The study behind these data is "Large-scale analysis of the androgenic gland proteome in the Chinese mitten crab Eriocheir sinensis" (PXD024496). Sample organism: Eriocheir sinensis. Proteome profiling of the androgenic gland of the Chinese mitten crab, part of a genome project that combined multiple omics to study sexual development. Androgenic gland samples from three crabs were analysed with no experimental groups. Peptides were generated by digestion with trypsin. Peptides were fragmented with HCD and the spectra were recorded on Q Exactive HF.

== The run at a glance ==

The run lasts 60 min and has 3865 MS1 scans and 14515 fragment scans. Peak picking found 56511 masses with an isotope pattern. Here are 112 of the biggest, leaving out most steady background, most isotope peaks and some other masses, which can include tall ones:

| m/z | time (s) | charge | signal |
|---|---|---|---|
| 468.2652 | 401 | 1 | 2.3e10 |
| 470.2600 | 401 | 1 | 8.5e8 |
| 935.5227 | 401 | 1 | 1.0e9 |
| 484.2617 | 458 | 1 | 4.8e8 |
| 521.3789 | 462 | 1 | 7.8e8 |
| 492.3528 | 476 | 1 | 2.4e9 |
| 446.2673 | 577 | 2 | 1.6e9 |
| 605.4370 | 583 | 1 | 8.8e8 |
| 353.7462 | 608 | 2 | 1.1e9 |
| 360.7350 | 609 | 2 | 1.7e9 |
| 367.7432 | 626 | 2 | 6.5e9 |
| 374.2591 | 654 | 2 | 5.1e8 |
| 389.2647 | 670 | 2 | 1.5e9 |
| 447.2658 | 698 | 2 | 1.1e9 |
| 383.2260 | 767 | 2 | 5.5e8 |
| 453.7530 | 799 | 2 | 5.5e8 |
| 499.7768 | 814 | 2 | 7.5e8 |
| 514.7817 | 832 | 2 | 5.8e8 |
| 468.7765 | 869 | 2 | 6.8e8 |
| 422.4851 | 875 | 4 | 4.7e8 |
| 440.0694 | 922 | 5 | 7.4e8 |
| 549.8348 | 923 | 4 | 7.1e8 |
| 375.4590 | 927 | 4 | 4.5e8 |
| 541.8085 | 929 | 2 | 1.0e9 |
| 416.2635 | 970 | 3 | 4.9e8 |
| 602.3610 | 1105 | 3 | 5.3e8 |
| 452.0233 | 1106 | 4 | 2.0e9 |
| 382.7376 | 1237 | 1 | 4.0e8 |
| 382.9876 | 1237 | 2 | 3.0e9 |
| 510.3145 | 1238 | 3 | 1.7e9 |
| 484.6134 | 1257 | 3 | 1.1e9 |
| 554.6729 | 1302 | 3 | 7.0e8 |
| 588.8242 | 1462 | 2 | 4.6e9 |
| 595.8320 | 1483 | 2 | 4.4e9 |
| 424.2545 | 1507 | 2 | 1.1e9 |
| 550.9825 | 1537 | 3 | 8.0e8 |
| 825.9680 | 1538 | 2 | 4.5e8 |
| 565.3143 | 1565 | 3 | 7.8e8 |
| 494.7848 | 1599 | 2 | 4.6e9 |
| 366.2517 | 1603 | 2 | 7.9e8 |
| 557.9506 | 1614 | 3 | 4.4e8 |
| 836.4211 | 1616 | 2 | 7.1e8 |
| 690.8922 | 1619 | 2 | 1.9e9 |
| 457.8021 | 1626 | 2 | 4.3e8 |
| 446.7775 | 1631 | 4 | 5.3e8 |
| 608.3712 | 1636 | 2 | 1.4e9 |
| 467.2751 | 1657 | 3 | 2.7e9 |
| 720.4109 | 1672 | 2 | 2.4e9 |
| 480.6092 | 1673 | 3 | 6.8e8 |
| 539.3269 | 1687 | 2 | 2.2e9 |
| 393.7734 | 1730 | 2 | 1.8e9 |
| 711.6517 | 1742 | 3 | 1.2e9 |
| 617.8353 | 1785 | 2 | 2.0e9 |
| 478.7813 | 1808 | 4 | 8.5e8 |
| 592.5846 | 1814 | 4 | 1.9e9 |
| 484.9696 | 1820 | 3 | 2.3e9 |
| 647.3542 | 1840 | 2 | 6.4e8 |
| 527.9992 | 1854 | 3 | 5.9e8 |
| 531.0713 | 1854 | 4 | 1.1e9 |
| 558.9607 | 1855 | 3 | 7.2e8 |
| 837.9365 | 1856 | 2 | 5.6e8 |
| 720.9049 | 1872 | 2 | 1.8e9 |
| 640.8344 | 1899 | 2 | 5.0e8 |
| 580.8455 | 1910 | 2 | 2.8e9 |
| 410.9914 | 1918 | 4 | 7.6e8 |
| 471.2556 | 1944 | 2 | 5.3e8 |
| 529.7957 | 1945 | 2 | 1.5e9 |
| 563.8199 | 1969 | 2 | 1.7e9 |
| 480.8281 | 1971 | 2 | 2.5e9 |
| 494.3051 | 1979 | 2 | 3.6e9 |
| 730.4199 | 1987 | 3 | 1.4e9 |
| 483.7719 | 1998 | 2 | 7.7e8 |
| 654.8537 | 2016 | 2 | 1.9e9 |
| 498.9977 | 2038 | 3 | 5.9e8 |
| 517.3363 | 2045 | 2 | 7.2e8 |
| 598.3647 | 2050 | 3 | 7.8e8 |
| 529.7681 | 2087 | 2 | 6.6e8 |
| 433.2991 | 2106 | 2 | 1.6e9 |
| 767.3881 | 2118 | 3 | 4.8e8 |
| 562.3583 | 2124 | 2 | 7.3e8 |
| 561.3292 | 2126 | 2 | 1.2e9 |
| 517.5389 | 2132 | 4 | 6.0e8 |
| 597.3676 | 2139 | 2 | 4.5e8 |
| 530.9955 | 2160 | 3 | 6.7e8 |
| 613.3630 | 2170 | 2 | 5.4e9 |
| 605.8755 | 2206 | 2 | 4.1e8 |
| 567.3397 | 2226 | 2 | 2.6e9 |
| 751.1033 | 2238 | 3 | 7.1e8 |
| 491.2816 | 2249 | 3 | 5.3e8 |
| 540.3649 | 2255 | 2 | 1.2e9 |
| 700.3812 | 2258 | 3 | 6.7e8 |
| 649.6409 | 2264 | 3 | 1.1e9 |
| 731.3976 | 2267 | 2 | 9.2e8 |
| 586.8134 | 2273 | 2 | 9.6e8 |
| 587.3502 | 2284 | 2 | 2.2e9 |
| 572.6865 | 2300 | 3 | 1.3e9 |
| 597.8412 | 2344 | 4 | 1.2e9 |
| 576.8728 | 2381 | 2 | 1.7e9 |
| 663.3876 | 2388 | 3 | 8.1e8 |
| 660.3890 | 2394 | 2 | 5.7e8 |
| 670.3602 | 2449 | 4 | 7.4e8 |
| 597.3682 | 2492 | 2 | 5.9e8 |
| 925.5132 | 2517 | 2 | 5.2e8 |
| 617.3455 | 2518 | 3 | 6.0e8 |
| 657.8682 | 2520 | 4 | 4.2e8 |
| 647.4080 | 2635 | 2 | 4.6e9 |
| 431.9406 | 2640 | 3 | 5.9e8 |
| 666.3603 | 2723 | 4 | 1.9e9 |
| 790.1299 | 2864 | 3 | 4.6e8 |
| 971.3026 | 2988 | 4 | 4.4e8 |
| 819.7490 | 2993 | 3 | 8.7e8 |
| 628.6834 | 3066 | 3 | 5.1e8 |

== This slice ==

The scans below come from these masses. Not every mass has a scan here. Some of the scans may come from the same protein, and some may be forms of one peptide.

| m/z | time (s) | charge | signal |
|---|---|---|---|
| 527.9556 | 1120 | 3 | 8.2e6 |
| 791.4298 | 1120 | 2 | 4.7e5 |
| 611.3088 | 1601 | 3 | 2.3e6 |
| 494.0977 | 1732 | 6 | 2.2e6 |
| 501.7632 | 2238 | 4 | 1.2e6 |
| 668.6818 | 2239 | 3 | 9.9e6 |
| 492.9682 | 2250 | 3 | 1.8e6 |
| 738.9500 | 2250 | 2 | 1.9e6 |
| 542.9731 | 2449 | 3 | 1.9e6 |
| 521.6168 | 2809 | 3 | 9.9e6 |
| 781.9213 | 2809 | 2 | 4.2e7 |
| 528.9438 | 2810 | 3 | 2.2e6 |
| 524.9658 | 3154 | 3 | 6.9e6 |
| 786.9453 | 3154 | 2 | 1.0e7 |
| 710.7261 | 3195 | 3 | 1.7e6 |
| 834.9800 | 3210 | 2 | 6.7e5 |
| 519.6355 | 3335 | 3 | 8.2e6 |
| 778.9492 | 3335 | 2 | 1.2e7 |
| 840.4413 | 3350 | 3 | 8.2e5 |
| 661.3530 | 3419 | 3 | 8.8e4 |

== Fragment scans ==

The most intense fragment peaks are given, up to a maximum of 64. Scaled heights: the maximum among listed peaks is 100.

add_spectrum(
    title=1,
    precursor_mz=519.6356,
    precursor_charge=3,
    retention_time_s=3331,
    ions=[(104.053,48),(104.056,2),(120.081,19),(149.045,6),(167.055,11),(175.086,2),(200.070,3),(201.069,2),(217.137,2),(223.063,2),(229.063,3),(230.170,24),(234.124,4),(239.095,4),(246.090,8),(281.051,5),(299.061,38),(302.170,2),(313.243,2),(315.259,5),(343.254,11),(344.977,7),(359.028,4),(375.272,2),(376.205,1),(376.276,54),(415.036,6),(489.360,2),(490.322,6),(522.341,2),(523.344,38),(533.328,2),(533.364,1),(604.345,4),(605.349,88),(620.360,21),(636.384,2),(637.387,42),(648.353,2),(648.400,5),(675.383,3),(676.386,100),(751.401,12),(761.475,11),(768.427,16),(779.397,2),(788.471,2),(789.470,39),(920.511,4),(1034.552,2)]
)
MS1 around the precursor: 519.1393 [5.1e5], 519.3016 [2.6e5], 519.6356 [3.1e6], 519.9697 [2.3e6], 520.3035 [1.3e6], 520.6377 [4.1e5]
Annotated peaks: {"376.28": "y1", "523.34": "y2", "637.39": "y3", "768.43": "y4", "343.25": "b1", "490.32": "b2", "605.35": "b3", "676.39": "b4", "789.47": "b5", "920.51": "b6", "1034.55": "b7", "620.36": "y3-NH3", "751.40": "y4-NH3", "376.21": "y4-NH3(2+)", "315.26": "a1", "761.48": "a5", "246.09": "internal-MN", "104.05": "Imm-M", "120.08": "Imm-F", "230.17": "intact tag"}
Assignment: (+229.16)-LFDAIMNFK(+229.16)
How sure: firm, 99%
Source protein: Elongation factor 2 (EF2, I0CF14, Eriocheir sinensis)

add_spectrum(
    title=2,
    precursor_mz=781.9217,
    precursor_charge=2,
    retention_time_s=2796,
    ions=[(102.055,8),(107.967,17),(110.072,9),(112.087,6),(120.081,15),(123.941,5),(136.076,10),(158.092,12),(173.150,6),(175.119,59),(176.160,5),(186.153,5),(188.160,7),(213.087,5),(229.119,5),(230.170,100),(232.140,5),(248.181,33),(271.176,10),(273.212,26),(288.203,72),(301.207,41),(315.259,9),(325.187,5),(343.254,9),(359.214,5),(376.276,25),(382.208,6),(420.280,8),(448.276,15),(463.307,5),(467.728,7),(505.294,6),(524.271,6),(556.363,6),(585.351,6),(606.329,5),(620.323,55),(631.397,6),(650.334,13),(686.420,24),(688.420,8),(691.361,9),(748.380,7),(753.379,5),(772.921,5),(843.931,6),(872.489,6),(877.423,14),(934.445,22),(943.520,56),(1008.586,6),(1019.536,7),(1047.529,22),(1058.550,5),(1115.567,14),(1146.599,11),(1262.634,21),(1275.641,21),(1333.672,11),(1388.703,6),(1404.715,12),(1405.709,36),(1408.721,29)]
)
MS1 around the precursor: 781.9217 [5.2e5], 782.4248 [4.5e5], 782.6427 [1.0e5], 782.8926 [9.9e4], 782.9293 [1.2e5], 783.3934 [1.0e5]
Annotated peaks: {"175.12": "y1", "288.20": "y2", "686.42": "y6", "872.49": "y8", "943.52": "y9", "1058.55": "y10", "1115.57": "y11", "1262.63": "y12", "301.21": "b1", "448.28": "b2", "505.29": "b3", "620.32": "b4", "691.36": "b5", "748.38": "b6", "877.42": "b7", "934.45": "b8", "1047.53": "b9", "1146.60": "b10", "1275.64": "b11", "158.09": "y1-NH3", "271.18": "y2-NH3", "273.21": "a1", "420.28": "a2", "1019.54": "a9", "772.92": "p-H2O(2+)", "229.12": "internal-VE", "102.06": "Imm-E", "112.09": "Imm-R-NH3", "120.08": "Imm-F", "230.17": "intact tag"}
Assignment: (+229.16)-AFGDAGEGLVELR
How sure: firm, 99%
Source protein: Prohibitin (I1E3K0, Eriocheir sinensis)

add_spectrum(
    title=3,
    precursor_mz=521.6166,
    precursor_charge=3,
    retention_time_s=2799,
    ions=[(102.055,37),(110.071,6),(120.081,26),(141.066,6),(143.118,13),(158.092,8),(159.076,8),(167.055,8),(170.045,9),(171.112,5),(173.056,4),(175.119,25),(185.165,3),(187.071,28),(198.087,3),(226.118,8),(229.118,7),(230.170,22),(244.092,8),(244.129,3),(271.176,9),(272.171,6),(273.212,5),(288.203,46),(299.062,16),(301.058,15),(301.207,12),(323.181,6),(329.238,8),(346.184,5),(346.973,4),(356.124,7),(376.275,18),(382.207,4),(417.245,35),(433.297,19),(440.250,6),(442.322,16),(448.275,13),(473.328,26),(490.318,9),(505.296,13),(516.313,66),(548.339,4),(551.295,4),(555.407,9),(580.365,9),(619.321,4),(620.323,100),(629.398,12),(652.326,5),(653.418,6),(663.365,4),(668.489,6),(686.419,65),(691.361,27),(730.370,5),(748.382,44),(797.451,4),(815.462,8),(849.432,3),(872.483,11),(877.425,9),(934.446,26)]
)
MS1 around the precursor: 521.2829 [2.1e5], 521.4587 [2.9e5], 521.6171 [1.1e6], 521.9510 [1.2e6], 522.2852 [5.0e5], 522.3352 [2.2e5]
The same neutral mass as scan 2, at another charge and at about the same time. Recurring here: that scan's b5, b6, b7, b8, y1, y2, y6 and y8.
Annotated peaks: {"175.12": "y1", "288.20": "y2", "417.25": "y3", "516.31": "y4", "629.40": "y5", "686.42": "y6", "815.46": "y7", "872.48": "y8", "301.21": "b1", "448.28": "b2", "505.30": "b3", "620.32": "b4", "691.36": "b5", "748.38": "b6", "877.43": "b7", "934.45": "b8", "158.09": "y1-NH3", "271.18": "y2-NH3", "797.45": "y7-H2O", "730.37": "b6-H2O", "273.21": "a1", "663.37": "a5", "849.43": "a7", "143.12": "internal-GL-CO", "159.08": "internal-DA-CO", "171.11": "internal-GL", "173.06": "internal-GD", "187.07": "internal-DA", "229.12": "internal-VE", "244.09": "internal-GDA", "102.06": "Imm-E", "120.08": "Imm-F", "230.17": "intact tag"}
Assignment: (+229.16)-AFGDAGEGLVELR
How sure: firm, 99%
Source protein: Prohibitin (I1E3K0, Eriocheir sinensis)

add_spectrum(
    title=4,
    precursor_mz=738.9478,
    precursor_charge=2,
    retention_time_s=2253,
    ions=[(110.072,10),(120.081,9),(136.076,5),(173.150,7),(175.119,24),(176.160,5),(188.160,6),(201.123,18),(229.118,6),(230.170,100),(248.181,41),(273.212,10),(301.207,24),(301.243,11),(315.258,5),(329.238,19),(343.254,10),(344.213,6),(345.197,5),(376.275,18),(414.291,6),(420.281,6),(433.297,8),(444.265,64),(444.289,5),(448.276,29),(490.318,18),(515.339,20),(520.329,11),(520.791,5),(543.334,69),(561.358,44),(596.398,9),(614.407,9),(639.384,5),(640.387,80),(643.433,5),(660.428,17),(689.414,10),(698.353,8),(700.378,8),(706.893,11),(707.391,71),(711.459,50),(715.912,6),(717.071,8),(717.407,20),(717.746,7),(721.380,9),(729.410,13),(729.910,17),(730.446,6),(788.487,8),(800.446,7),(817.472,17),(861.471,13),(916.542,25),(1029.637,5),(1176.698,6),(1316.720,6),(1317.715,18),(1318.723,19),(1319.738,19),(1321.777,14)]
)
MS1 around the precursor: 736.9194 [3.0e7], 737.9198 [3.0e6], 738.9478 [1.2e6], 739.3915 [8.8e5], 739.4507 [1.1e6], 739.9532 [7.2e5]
Annotated peaks: {"376.28": "y1", "433.30": "y2", "490.32": "y3", "689.41": "y5", "817.47": "y6", "1176.70": "y9", "301.21": "b1", "448.28": "b2", "561.36": "b3", "660.43": "b4", "788.49": "b5", "916.54": "b6", "800.45": "y6-NH3", "273.21": "a1", "420.28": "a2", "120.08": "Imm-F", "230.17": "intact tag"}
Assignment: (+229.16)-AFLVQQAGGK(+229.16)
How sure: firm, 99%
Source protein: Fructose-1,6-bisphosphatase isozyme 2 (A0A140CZC6, Eriocheir sinensis)

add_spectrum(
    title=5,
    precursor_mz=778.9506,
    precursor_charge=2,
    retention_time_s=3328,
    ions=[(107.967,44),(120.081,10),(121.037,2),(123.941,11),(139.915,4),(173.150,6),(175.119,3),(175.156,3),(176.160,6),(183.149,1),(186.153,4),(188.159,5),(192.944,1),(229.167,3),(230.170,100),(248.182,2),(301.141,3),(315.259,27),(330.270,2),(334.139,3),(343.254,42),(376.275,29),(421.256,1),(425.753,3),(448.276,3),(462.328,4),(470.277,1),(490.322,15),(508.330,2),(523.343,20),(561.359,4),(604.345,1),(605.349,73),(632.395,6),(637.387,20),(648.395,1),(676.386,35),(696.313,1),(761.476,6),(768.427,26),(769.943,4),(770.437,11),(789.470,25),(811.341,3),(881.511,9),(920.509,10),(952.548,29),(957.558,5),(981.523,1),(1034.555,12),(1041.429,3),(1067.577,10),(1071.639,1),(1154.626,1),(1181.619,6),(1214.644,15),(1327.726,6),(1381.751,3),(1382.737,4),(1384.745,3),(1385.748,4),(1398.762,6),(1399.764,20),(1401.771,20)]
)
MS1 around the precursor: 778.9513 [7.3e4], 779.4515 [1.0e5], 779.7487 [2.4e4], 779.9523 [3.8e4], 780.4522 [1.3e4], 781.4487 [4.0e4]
Same neutral mass as scan 1, at another charge and at about the same time. Recurring here: that scan's b4, b5, b6, b7, y1, y2, y3 and y4.
Annotated peaks: {"376.28": "y1", "523.34": "y2", "637.39": "y3", "768.43": "y4", "881.51": "y5", "952.55": "y6", "1067.58": "y7", "1214.64": "y8", "343.25": "b1", "490.32": "b2", "605.35": "b3", "676.39": "b4", "789.47": "b5", "920.51": "b6", "1034.56": "b7", "1181.62": "b8", "315.26": "a1", "462.33": "a2", "648.40": "a4", "761.48": "a5", "769.94": "p-H2O(2+)", "770.44": "p-NH3(2+)", "334.14": "internal-FDA", "120.08": "Imm-F", "230.17": "intact tag"}
Assignment: (+229.16)-LFDAIMNFK(+229.16)
How sure: firm, 99%
Source protein: Elongation factor 2 (EF2, I0CF14, Eriocheir sinensis)

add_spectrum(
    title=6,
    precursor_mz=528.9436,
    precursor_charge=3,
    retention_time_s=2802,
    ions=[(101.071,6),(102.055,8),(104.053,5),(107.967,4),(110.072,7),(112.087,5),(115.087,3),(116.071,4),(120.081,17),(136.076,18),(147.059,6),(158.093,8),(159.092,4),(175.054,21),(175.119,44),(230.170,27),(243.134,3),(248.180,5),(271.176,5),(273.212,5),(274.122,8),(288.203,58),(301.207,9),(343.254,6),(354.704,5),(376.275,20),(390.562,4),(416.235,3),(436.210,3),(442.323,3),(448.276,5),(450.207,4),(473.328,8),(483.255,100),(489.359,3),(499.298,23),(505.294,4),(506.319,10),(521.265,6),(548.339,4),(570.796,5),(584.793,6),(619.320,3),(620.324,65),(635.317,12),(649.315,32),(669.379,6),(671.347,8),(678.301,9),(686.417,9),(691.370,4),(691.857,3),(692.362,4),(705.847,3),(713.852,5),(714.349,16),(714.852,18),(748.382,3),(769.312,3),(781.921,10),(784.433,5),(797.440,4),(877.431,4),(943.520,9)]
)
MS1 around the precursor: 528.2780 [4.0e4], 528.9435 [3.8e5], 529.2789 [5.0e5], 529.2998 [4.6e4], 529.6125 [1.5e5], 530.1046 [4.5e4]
Compared with scan 2, this peptide measures about 21.98 Da heavier. Shared peaks include scan 2's b1, b2, b3, b4, b6, y1, y2 and y6.
Annotated peaks: {"175.12": "y1", "288.20": "y2", "686.42": "y6", "483.26": "y9(2+)", "301.21": "b1", "448.28": "b2", "505.29": "b3", "620.32": "b4", "748.38": "b6", "158.09": "y1-NH3", "271.18": "y2-NH3", "877.43": "y8-NH3", "273.21": "a1", "243.13": "internal-EL", "102.06": "Imm-E", "112.09": "Imm-R-NH3", "120.08": "Imm-F", "230.17": "intact tag"}
Assignment: (+229.16)-AFGDAGEGLVELR with a sodium ion in place of a proton (+21.982 Da); the site is not settled
How sure: good, 90%
Source protein: Prohibitin (I1E3K0, Eriocheir sinensis)

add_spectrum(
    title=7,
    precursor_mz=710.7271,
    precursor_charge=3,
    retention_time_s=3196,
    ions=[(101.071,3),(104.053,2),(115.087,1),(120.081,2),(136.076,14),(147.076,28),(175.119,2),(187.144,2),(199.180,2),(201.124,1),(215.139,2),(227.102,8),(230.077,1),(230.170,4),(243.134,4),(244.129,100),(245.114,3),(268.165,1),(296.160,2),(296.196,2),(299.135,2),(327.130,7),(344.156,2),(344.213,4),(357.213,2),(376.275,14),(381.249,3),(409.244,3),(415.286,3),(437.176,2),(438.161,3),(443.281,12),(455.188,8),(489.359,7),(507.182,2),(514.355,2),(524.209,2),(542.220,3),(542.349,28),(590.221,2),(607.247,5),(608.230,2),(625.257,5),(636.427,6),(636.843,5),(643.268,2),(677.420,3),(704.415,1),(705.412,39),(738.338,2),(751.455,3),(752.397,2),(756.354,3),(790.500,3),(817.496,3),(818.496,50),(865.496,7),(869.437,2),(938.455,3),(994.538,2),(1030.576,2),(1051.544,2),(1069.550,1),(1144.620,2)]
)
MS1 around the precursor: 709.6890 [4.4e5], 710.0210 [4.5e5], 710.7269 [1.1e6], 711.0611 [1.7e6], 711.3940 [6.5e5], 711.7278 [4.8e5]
Annotated peaks: {"147.08": "y1", "244.13": "y2", "357.21": "y3", "344.21": "b1", "443.28": "b2", "542.35": "b3", "705.41": "b4", "818.50": "b5", "1030.58": "b7", "1144.62": "b8", "227.10": "y2-NH3", "415.29": "a2", "514.36": "a3", "677.42": "a4", "790.50": "a5", "187.14": "internal-TL-CO", "201.12": "internal-LS", "215.14": "internal-TL", "230.08": "internal-N(+0.98)N", "327.13": "internal-PN(+0.98)N", "455.19": "internal-PN(+0.98)NQ", "542.22": "internal-PN(+0.98)NQS", "643.27": "internal-PN(+0.98)NQST", "101.07": "Imm-Q", "136.08": "Imm-Y", "230.17": "intact tag"}
Assignment: (+229.16)-NVVYLPN(+0.98)NQSTLLSLPQ
How sure: good, 90%
Source protein: Prohibitin (I1E3K0, Eriocheir sinensis)

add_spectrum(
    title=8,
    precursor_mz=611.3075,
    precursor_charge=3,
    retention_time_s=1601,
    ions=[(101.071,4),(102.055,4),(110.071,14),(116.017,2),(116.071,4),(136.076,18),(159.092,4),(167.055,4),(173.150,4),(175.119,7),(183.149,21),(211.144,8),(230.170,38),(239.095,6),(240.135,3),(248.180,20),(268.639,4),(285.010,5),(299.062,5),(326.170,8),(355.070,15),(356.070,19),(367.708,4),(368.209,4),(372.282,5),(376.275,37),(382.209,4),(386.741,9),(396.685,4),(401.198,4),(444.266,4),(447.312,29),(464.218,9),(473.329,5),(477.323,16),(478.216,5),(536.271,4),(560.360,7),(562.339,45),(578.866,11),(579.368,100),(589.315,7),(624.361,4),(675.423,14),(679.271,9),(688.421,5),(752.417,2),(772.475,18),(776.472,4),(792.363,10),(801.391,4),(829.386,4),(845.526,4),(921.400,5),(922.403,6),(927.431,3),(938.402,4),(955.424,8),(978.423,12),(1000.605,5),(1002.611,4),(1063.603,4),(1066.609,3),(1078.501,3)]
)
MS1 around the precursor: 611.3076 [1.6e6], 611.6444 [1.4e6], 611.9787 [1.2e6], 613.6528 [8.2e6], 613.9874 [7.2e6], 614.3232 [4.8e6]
Annotated peaks: {"376.28": "y1", "477.32": "y2", "624.36": "y3", "752.42": "y4", "679.27": "b3", "792.36": "b4", "921.40": "b5", "978.42": "b6", "560.36": "y3-CH4SO", "688.42": "y4-CH4SO", "367.71": "y4-H2O(2+)", "101.07": "Imm-Q", "102.06": "Imm-E", "230.17": "intact tag", "368.21": "y4-H2O(2+) M+1", "922.40": "b5 M+1"}
Assignment: (+229.16)-EC(+57.02)C(+57.02)LEGVQM(+15.99)TK(+229.16) selected as M+3
How sure: good, 90%
Source protein: Glutathione S-transferase 5 (A0A976XIS0, Eriocheir sinensis)

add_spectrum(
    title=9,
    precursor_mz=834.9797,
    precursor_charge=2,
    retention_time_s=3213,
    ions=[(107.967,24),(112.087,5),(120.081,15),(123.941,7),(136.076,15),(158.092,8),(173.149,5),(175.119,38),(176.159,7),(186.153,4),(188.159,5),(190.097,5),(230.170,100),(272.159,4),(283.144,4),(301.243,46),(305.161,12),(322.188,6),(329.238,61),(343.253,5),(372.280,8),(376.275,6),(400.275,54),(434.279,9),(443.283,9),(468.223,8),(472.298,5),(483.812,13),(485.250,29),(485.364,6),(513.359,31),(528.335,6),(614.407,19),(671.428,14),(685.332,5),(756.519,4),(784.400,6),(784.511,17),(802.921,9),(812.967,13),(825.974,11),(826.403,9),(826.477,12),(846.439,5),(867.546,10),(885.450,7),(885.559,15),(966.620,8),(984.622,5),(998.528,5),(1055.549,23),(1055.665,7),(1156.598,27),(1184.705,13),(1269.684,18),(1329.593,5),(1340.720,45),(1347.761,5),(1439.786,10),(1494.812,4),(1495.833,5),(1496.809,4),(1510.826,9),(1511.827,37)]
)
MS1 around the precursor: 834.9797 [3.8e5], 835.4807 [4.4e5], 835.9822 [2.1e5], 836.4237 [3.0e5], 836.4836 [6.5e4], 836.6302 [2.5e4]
Annotated peaks: {"175.12": "y1", "322.19": "y2", "485.25": "y3", "685.33": "y5", "784.40": "y6", "885.45": "y7", "998.53": "y8", "1055.55": "y9", "1156.60": "y10", "1269.68": "y11", "1340.72": "y12", "329.24": "b1", "400.28": "b2", "513.36": "b3", "614.41": "b4", "671.43": "b5", "784.51": "b6", "885.56": "b7", "984.62": "b8", "1055.67": "b9", "1184.71": "b10", "1347.76": "b11", "158.09": "y1-NH3", "305.16": "y2-NH3", "468.22": "y3-NH3", "867.55": "b7-H2O", "966.62": "b8-H2O", "301.24": "a1", "372.28": "a2", "485.36": "a3", "756.52": "a6", "825.97": "p-H2O(2+)", "272.16": "internal-LTG", "112.09": "Imm-R-NH3", "120.08": "Imm-F", "136.08": "Imm-Y", "230.17": "intact tag", "826.48": "p-H2O(2+) M+1"}
Assignment: (+229.16)-VALTGLTVAEYFR
How sure: firm, 99%
Source protein: ATP synthase subunit beta (ATPase, A0AAF0Z413, Eriocheir sinensis)

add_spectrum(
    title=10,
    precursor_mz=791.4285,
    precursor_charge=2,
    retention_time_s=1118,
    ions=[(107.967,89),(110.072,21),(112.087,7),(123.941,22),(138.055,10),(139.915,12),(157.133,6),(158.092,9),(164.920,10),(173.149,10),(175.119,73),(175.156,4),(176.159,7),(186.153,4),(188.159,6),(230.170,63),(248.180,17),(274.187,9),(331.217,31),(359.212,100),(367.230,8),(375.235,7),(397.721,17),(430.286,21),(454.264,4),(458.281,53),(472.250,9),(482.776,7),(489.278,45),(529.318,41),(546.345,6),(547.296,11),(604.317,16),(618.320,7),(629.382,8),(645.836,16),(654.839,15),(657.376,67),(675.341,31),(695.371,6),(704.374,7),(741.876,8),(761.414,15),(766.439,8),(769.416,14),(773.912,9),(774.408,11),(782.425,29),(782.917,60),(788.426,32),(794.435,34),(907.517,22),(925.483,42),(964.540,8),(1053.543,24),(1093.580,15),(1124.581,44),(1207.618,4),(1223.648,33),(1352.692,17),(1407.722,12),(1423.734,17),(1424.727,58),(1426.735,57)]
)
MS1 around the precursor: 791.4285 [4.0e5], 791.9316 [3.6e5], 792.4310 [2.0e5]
Annotated peaks: {"175.12": "y1", "274.19": "y2", "375.24": "y3", "489.28": "y4", "618.32": "y5", "675.34": "y6", "788.43": "y7", "925.48": "y8", "1053.54": "y9", "1124.58": "y10", "1223.65": "y11", "359.21": "b1", "458.28": "b2", "529.32": "b3", "657.38": "b4", "794.44": "b5", "907.52": "b6", "454.26": "b6(2+)", "964.54": "b7", "482.78": "b7(2+)", "1093.58": "b8", "547.30": "b8(2+)", "1207.62": "b9", "604.32": "b9(2+)", "654.84": "b10(2+)", "704.37": "b11(2+)", "158.09": "y1-NH3", "472.25": "y4-NH3", "645.84": "b10-H2O(2+)", "695.37": "b11-H2O(2+)", "331.22": "a1", "430.29": "a2", "629.38": "a4", "766.44": "a5", "782.43": "p-H2O(2+)", "782.92": "p-NH3(2+)", "110.07": "Imm-H", "112.09": "Imm-R-NH3", "230.17": "intact tag"}
Assignment: (+229.16)-EVAQHLGENTVR
How sure: firm, 99%
Source protein: ATP synthase subunit beta (ATPase, A0AAF0Z413, Eriocheir sinensis)

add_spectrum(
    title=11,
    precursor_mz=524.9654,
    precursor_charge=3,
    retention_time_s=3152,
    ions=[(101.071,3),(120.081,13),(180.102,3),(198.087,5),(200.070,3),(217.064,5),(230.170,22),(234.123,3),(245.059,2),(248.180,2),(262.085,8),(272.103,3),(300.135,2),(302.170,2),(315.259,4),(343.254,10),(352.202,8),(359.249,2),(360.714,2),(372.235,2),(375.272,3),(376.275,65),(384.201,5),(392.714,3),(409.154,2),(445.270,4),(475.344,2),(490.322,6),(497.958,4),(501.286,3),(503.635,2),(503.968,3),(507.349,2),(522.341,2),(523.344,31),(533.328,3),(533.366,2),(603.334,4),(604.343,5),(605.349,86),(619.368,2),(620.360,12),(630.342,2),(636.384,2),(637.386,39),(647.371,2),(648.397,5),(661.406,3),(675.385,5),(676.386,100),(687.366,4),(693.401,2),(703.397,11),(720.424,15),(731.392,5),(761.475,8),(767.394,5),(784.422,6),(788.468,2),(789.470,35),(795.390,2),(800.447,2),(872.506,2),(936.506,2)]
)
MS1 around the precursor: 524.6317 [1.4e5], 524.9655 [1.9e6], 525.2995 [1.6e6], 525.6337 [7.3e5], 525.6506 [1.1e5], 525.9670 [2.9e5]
Relative to scan 5, this peptide measures about 15.99 Da heavier. Shared peaks include that scan's b1, b2, b3, b4, b5, y1, y2 and y3. Shifted by that mass: scan 5's b6 to 936.51, y4 to 784.42.
Annotated peaks: {"376.28": "y1", "523.34": "y2", "637.39": "y3", "784.42": "y4", "392.71": "y4(2+)", "343.25": "b1", "490.32": "b2", "605.35": "b3", "676.39": "b4", "789.47": "b5", "936.51": "b6", "359.25": "y1-NH3", "620.36": "y3-NH3", "720.42": "y4-CH4SO", "767.39": "y4-NH3", "360.71": "y4-CH4SO(2+)", "384.20": "y4-NH3(2+)", "872.51": "b6-CH4SO", "315.26": "a1", "761.48": "a5", "503.64": "p-CH4SO(3+)", "262.09": "internal-M(+15.99)N", "409.15": "internal-M(+15.99)NF", "120.08": "Imm-F", "230.17": "intact tag", "503.97": "p-CH4SO(3+) M+1"}
Assignment: (+229.16)-LFDAIM(+15.99)NFK(+229.16)
How sure: firm, 99%
Source protein: Elongation factor 2 (EF2, I0CF14, Eriocheir sinensis)

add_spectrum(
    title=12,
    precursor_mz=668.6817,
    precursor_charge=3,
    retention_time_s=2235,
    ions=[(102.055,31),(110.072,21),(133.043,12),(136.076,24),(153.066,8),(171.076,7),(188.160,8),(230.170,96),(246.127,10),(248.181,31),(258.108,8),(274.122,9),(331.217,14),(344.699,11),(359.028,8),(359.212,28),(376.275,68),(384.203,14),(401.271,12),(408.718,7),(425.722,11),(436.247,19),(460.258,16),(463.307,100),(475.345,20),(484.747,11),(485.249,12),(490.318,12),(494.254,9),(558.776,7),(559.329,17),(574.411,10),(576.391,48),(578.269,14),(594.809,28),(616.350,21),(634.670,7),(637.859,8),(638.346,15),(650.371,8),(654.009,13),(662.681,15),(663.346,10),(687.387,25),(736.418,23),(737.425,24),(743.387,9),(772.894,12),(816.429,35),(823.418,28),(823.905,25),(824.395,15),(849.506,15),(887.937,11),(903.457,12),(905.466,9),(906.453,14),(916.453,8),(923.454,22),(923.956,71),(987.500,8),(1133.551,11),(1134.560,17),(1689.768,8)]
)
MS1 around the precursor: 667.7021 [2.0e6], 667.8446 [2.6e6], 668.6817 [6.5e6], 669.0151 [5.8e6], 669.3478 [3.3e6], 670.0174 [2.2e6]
Annotated peaks: {"376.28": "y1", "463.31": "y2", "576.39": "y3", "736.42": "y4", "849.51": "y5", "594.81": "y8(2+)", "772.89": "y12(2+)", "823.42": "y13(2+)", "359.21": "b1", "460.26": "b2", "559.33": "b3", "616.35": "b4", "687.39": "b5", "816.43": "b6", "903.46": "b7", "331.22": "a1", "662.68": "p-H2O(3+)", "246.13": "internal-LC(+57.02)-CO", "258.11": "internal-GAE", "274.12": "internal-LC(+57.02)", "102.06": "Imm-E", "133.04": "Imm-C(cam)", "230.17": "intact tag"}
Assignment: (+229.16)-ETVGAESTELC(+57.02)LSK(+229.16) with a sodium ion in place of a proton (+21.982 Da) (unlocalised)
How sure: good, 90%
Source protein: Elongation factor 2 (EF2, I0CF14, Eriocheir sinensis)

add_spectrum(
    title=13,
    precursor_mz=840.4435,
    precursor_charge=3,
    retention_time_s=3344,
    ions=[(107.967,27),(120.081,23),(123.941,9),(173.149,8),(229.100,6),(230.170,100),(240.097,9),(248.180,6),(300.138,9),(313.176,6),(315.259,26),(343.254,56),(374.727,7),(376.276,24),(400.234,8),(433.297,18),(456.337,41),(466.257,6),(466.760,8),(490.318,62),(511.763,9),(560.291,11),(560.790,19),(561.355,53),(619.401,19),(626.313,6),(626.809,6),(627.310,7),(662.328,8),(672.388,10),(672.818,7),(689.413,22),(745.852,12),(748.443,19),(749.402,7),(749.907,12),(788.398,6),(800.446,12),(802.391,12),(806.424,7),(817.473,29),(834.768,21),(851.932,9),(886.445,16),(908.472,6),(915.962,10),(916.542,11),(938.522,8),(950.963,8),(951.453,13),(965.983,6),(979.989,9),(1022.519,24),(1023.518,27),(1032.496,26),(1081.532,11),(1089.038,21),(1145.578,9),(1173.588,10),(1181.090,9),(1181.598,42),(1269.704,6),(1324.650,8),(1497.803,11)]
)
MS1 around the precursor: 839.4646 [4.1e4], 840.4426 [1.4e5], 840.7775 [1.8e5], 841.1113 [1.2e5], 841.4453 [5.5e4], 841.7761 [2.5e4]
Annotated peaks: none
Assignment: unidentified

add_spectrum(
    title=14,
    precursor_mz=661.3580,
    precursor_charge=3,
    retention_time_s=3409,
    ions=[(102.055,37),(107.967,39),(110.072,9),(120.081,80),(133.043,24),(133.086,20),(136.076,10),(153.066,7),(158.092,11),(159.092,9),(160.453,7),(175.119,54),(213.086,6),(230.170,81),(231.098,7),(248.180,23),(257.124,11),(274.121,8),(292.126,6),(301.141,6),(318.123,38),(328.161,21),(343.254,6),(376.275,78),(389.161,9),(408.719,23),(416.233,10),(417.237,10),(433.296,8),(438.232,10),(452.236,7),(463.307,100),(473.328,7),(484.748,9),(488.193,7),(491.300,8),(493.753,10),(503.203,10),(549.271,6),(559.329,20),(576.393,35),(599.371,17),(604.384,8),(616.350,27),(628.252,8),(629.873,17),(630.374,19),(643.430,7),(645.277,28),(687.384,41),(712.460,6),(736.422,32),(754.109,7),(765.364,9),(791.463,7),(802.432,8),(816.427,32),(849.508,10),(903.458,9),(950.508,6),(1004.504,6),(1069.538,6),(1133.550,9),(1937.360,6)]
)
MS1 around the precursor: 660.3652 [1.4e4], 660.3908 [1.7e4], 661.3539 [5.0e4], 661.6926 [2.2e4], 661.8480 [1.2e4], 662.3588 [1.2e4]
Against scan 12, the neutral mass is about 21.97 Da lighter. The peaks in common include that scan's b5, b6, b7, y1, y2, y3, y4 and y5.
Annotated peaks: {"376.28": "y1", "463.31": "y2", "576.39": "y3", "736.42": "y4", "849.51": "y5", "559.33": "b3", "616.35": "b4", "687.38": "b5", "816.43": "b6", "903.46": "b7", "1004.50": "b8", "1133.55": "b9", "102.06": "Imm-E", "133.04": "Imm-C(cam)", "230.17": "intact tag"}
Assignment: (+229.16)-ETVGAESTELC(+57.02)LSK(+229.16)
How sure: firm, 99%
Source protein: Elongation factor 2 (EF2, I0CF14, Eriocheir sinensis)

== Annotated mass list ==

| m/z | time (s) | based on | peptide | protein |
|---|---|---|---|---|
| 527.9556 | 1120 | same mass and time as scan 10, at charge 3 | (+229.16)-EVAQHLGENTVR | ATPase |
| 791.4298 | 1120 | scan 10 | (+229.16)-EVAQHLGENTVR | ATPase |
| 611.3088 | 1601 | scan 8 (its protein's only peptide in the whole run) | (+229.16)-EC(+57.02)C(+57.02)LEGVQM(+15.99)TK(+229.16) selected as M+3 | Glutathione S-transferase 5 (A0A976XIS0) (rests on one peptide) |
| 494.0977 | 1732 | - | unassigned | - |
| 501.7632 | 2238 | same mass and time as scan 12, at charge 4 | (+229.16)-ETVGAESTELC(+57.02)LSK(+229.16) + a sodium ion in place of a proton (+21.982 Da) (site open) | EF2 |
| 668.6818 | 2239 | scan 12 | (+229.16)-ETVGAESTELC(+57.02)LSK(+229.16) with a sodium ion in place of a proton (+21.982 Da); the site is not settled | EF2 |
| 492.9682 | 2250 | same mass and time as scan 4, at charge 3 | (+229.16)-AFLVQQAGGK(+229.16) | Fructose-1,6-bisphosphatase isozyme 2 (A0A140CZC6) |
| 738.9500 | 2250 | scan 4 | (+229.16)-AFLVQQAGGK(+229.16) | Fructose-1,6-bisphosphatase isozyme 2 (A0A140CZC6) |
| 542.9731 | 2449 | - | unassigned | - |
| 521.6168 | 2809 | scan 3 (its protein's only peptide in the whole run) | (+229.16)-AFGDAGEGLVELR | Prohibitin (I1E3K0) (rests on one peptide) |
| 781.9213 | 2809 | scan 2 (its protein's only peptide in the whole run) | (+229.16)-AFGDAGEGLVELR | Prohibitin (I1E3K0) (rests on one peptide) |
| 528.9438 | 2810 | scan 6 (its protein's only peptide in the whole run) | (+229.16)-AFGDAGEGLVELR, carrying a sodium ion in place of a proton (+21.982 Da) at an undetermined site | Prohibitin (I1E3K0) (rests on one peptide) |
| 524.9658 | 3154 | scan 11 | (+229.16)-LFDAIM(+15.99)NFK(+229.16) | EF2 |
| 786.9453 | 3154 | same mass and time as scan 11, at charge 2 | (+229.16)-LFDAIM(+15.99)NFK(+229.16) | EF2 |
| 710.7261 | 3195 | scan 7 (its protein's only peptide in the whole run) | (+229.16)-NVVYLPN(+0.98)NQSTLLSLPQ | Prohibitin (I1E3K0) (rests on one peptide) |
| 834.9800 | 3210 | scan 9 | (+229.16)-VALTGLTVAEYFR | ATPase |
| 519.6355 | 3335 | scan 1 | (+229.16)-LFDAIMNFK(+229.16) | EF2 |
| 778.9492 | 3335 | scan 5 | (+229.16)-LFDAIMNFK(+229.16) | EF2 |
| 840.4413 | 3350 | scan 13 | unassigned | - |
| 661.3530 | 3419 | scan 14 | (+229.16)-ETVGAESTELC(+57.02)LSK(+229.16) | EF2 |

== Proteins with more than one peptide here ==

- Scans 1, 5, 11, 12 and 14: 2 peptides of Elongation factor 2 (EF2, I0CF14, Eriocheir sinensis). These scans cover residues 286-294 and 567-580 of its 846 residues.
- Scans 2, 3, 6 and 7: 2 peptides of Prohibitin (I1E3K0, Eriocheir sinensis). These scans cover residues 230-242 and 259-275 of its 275 residues.
- Scans 9 and 10: 2 peptides of ATP synthase subunit beta (ATPase, A0AAF0Z413, Eriocheir sinensis). These scans cover residues 95-106 and 279-291 of its 525 residues.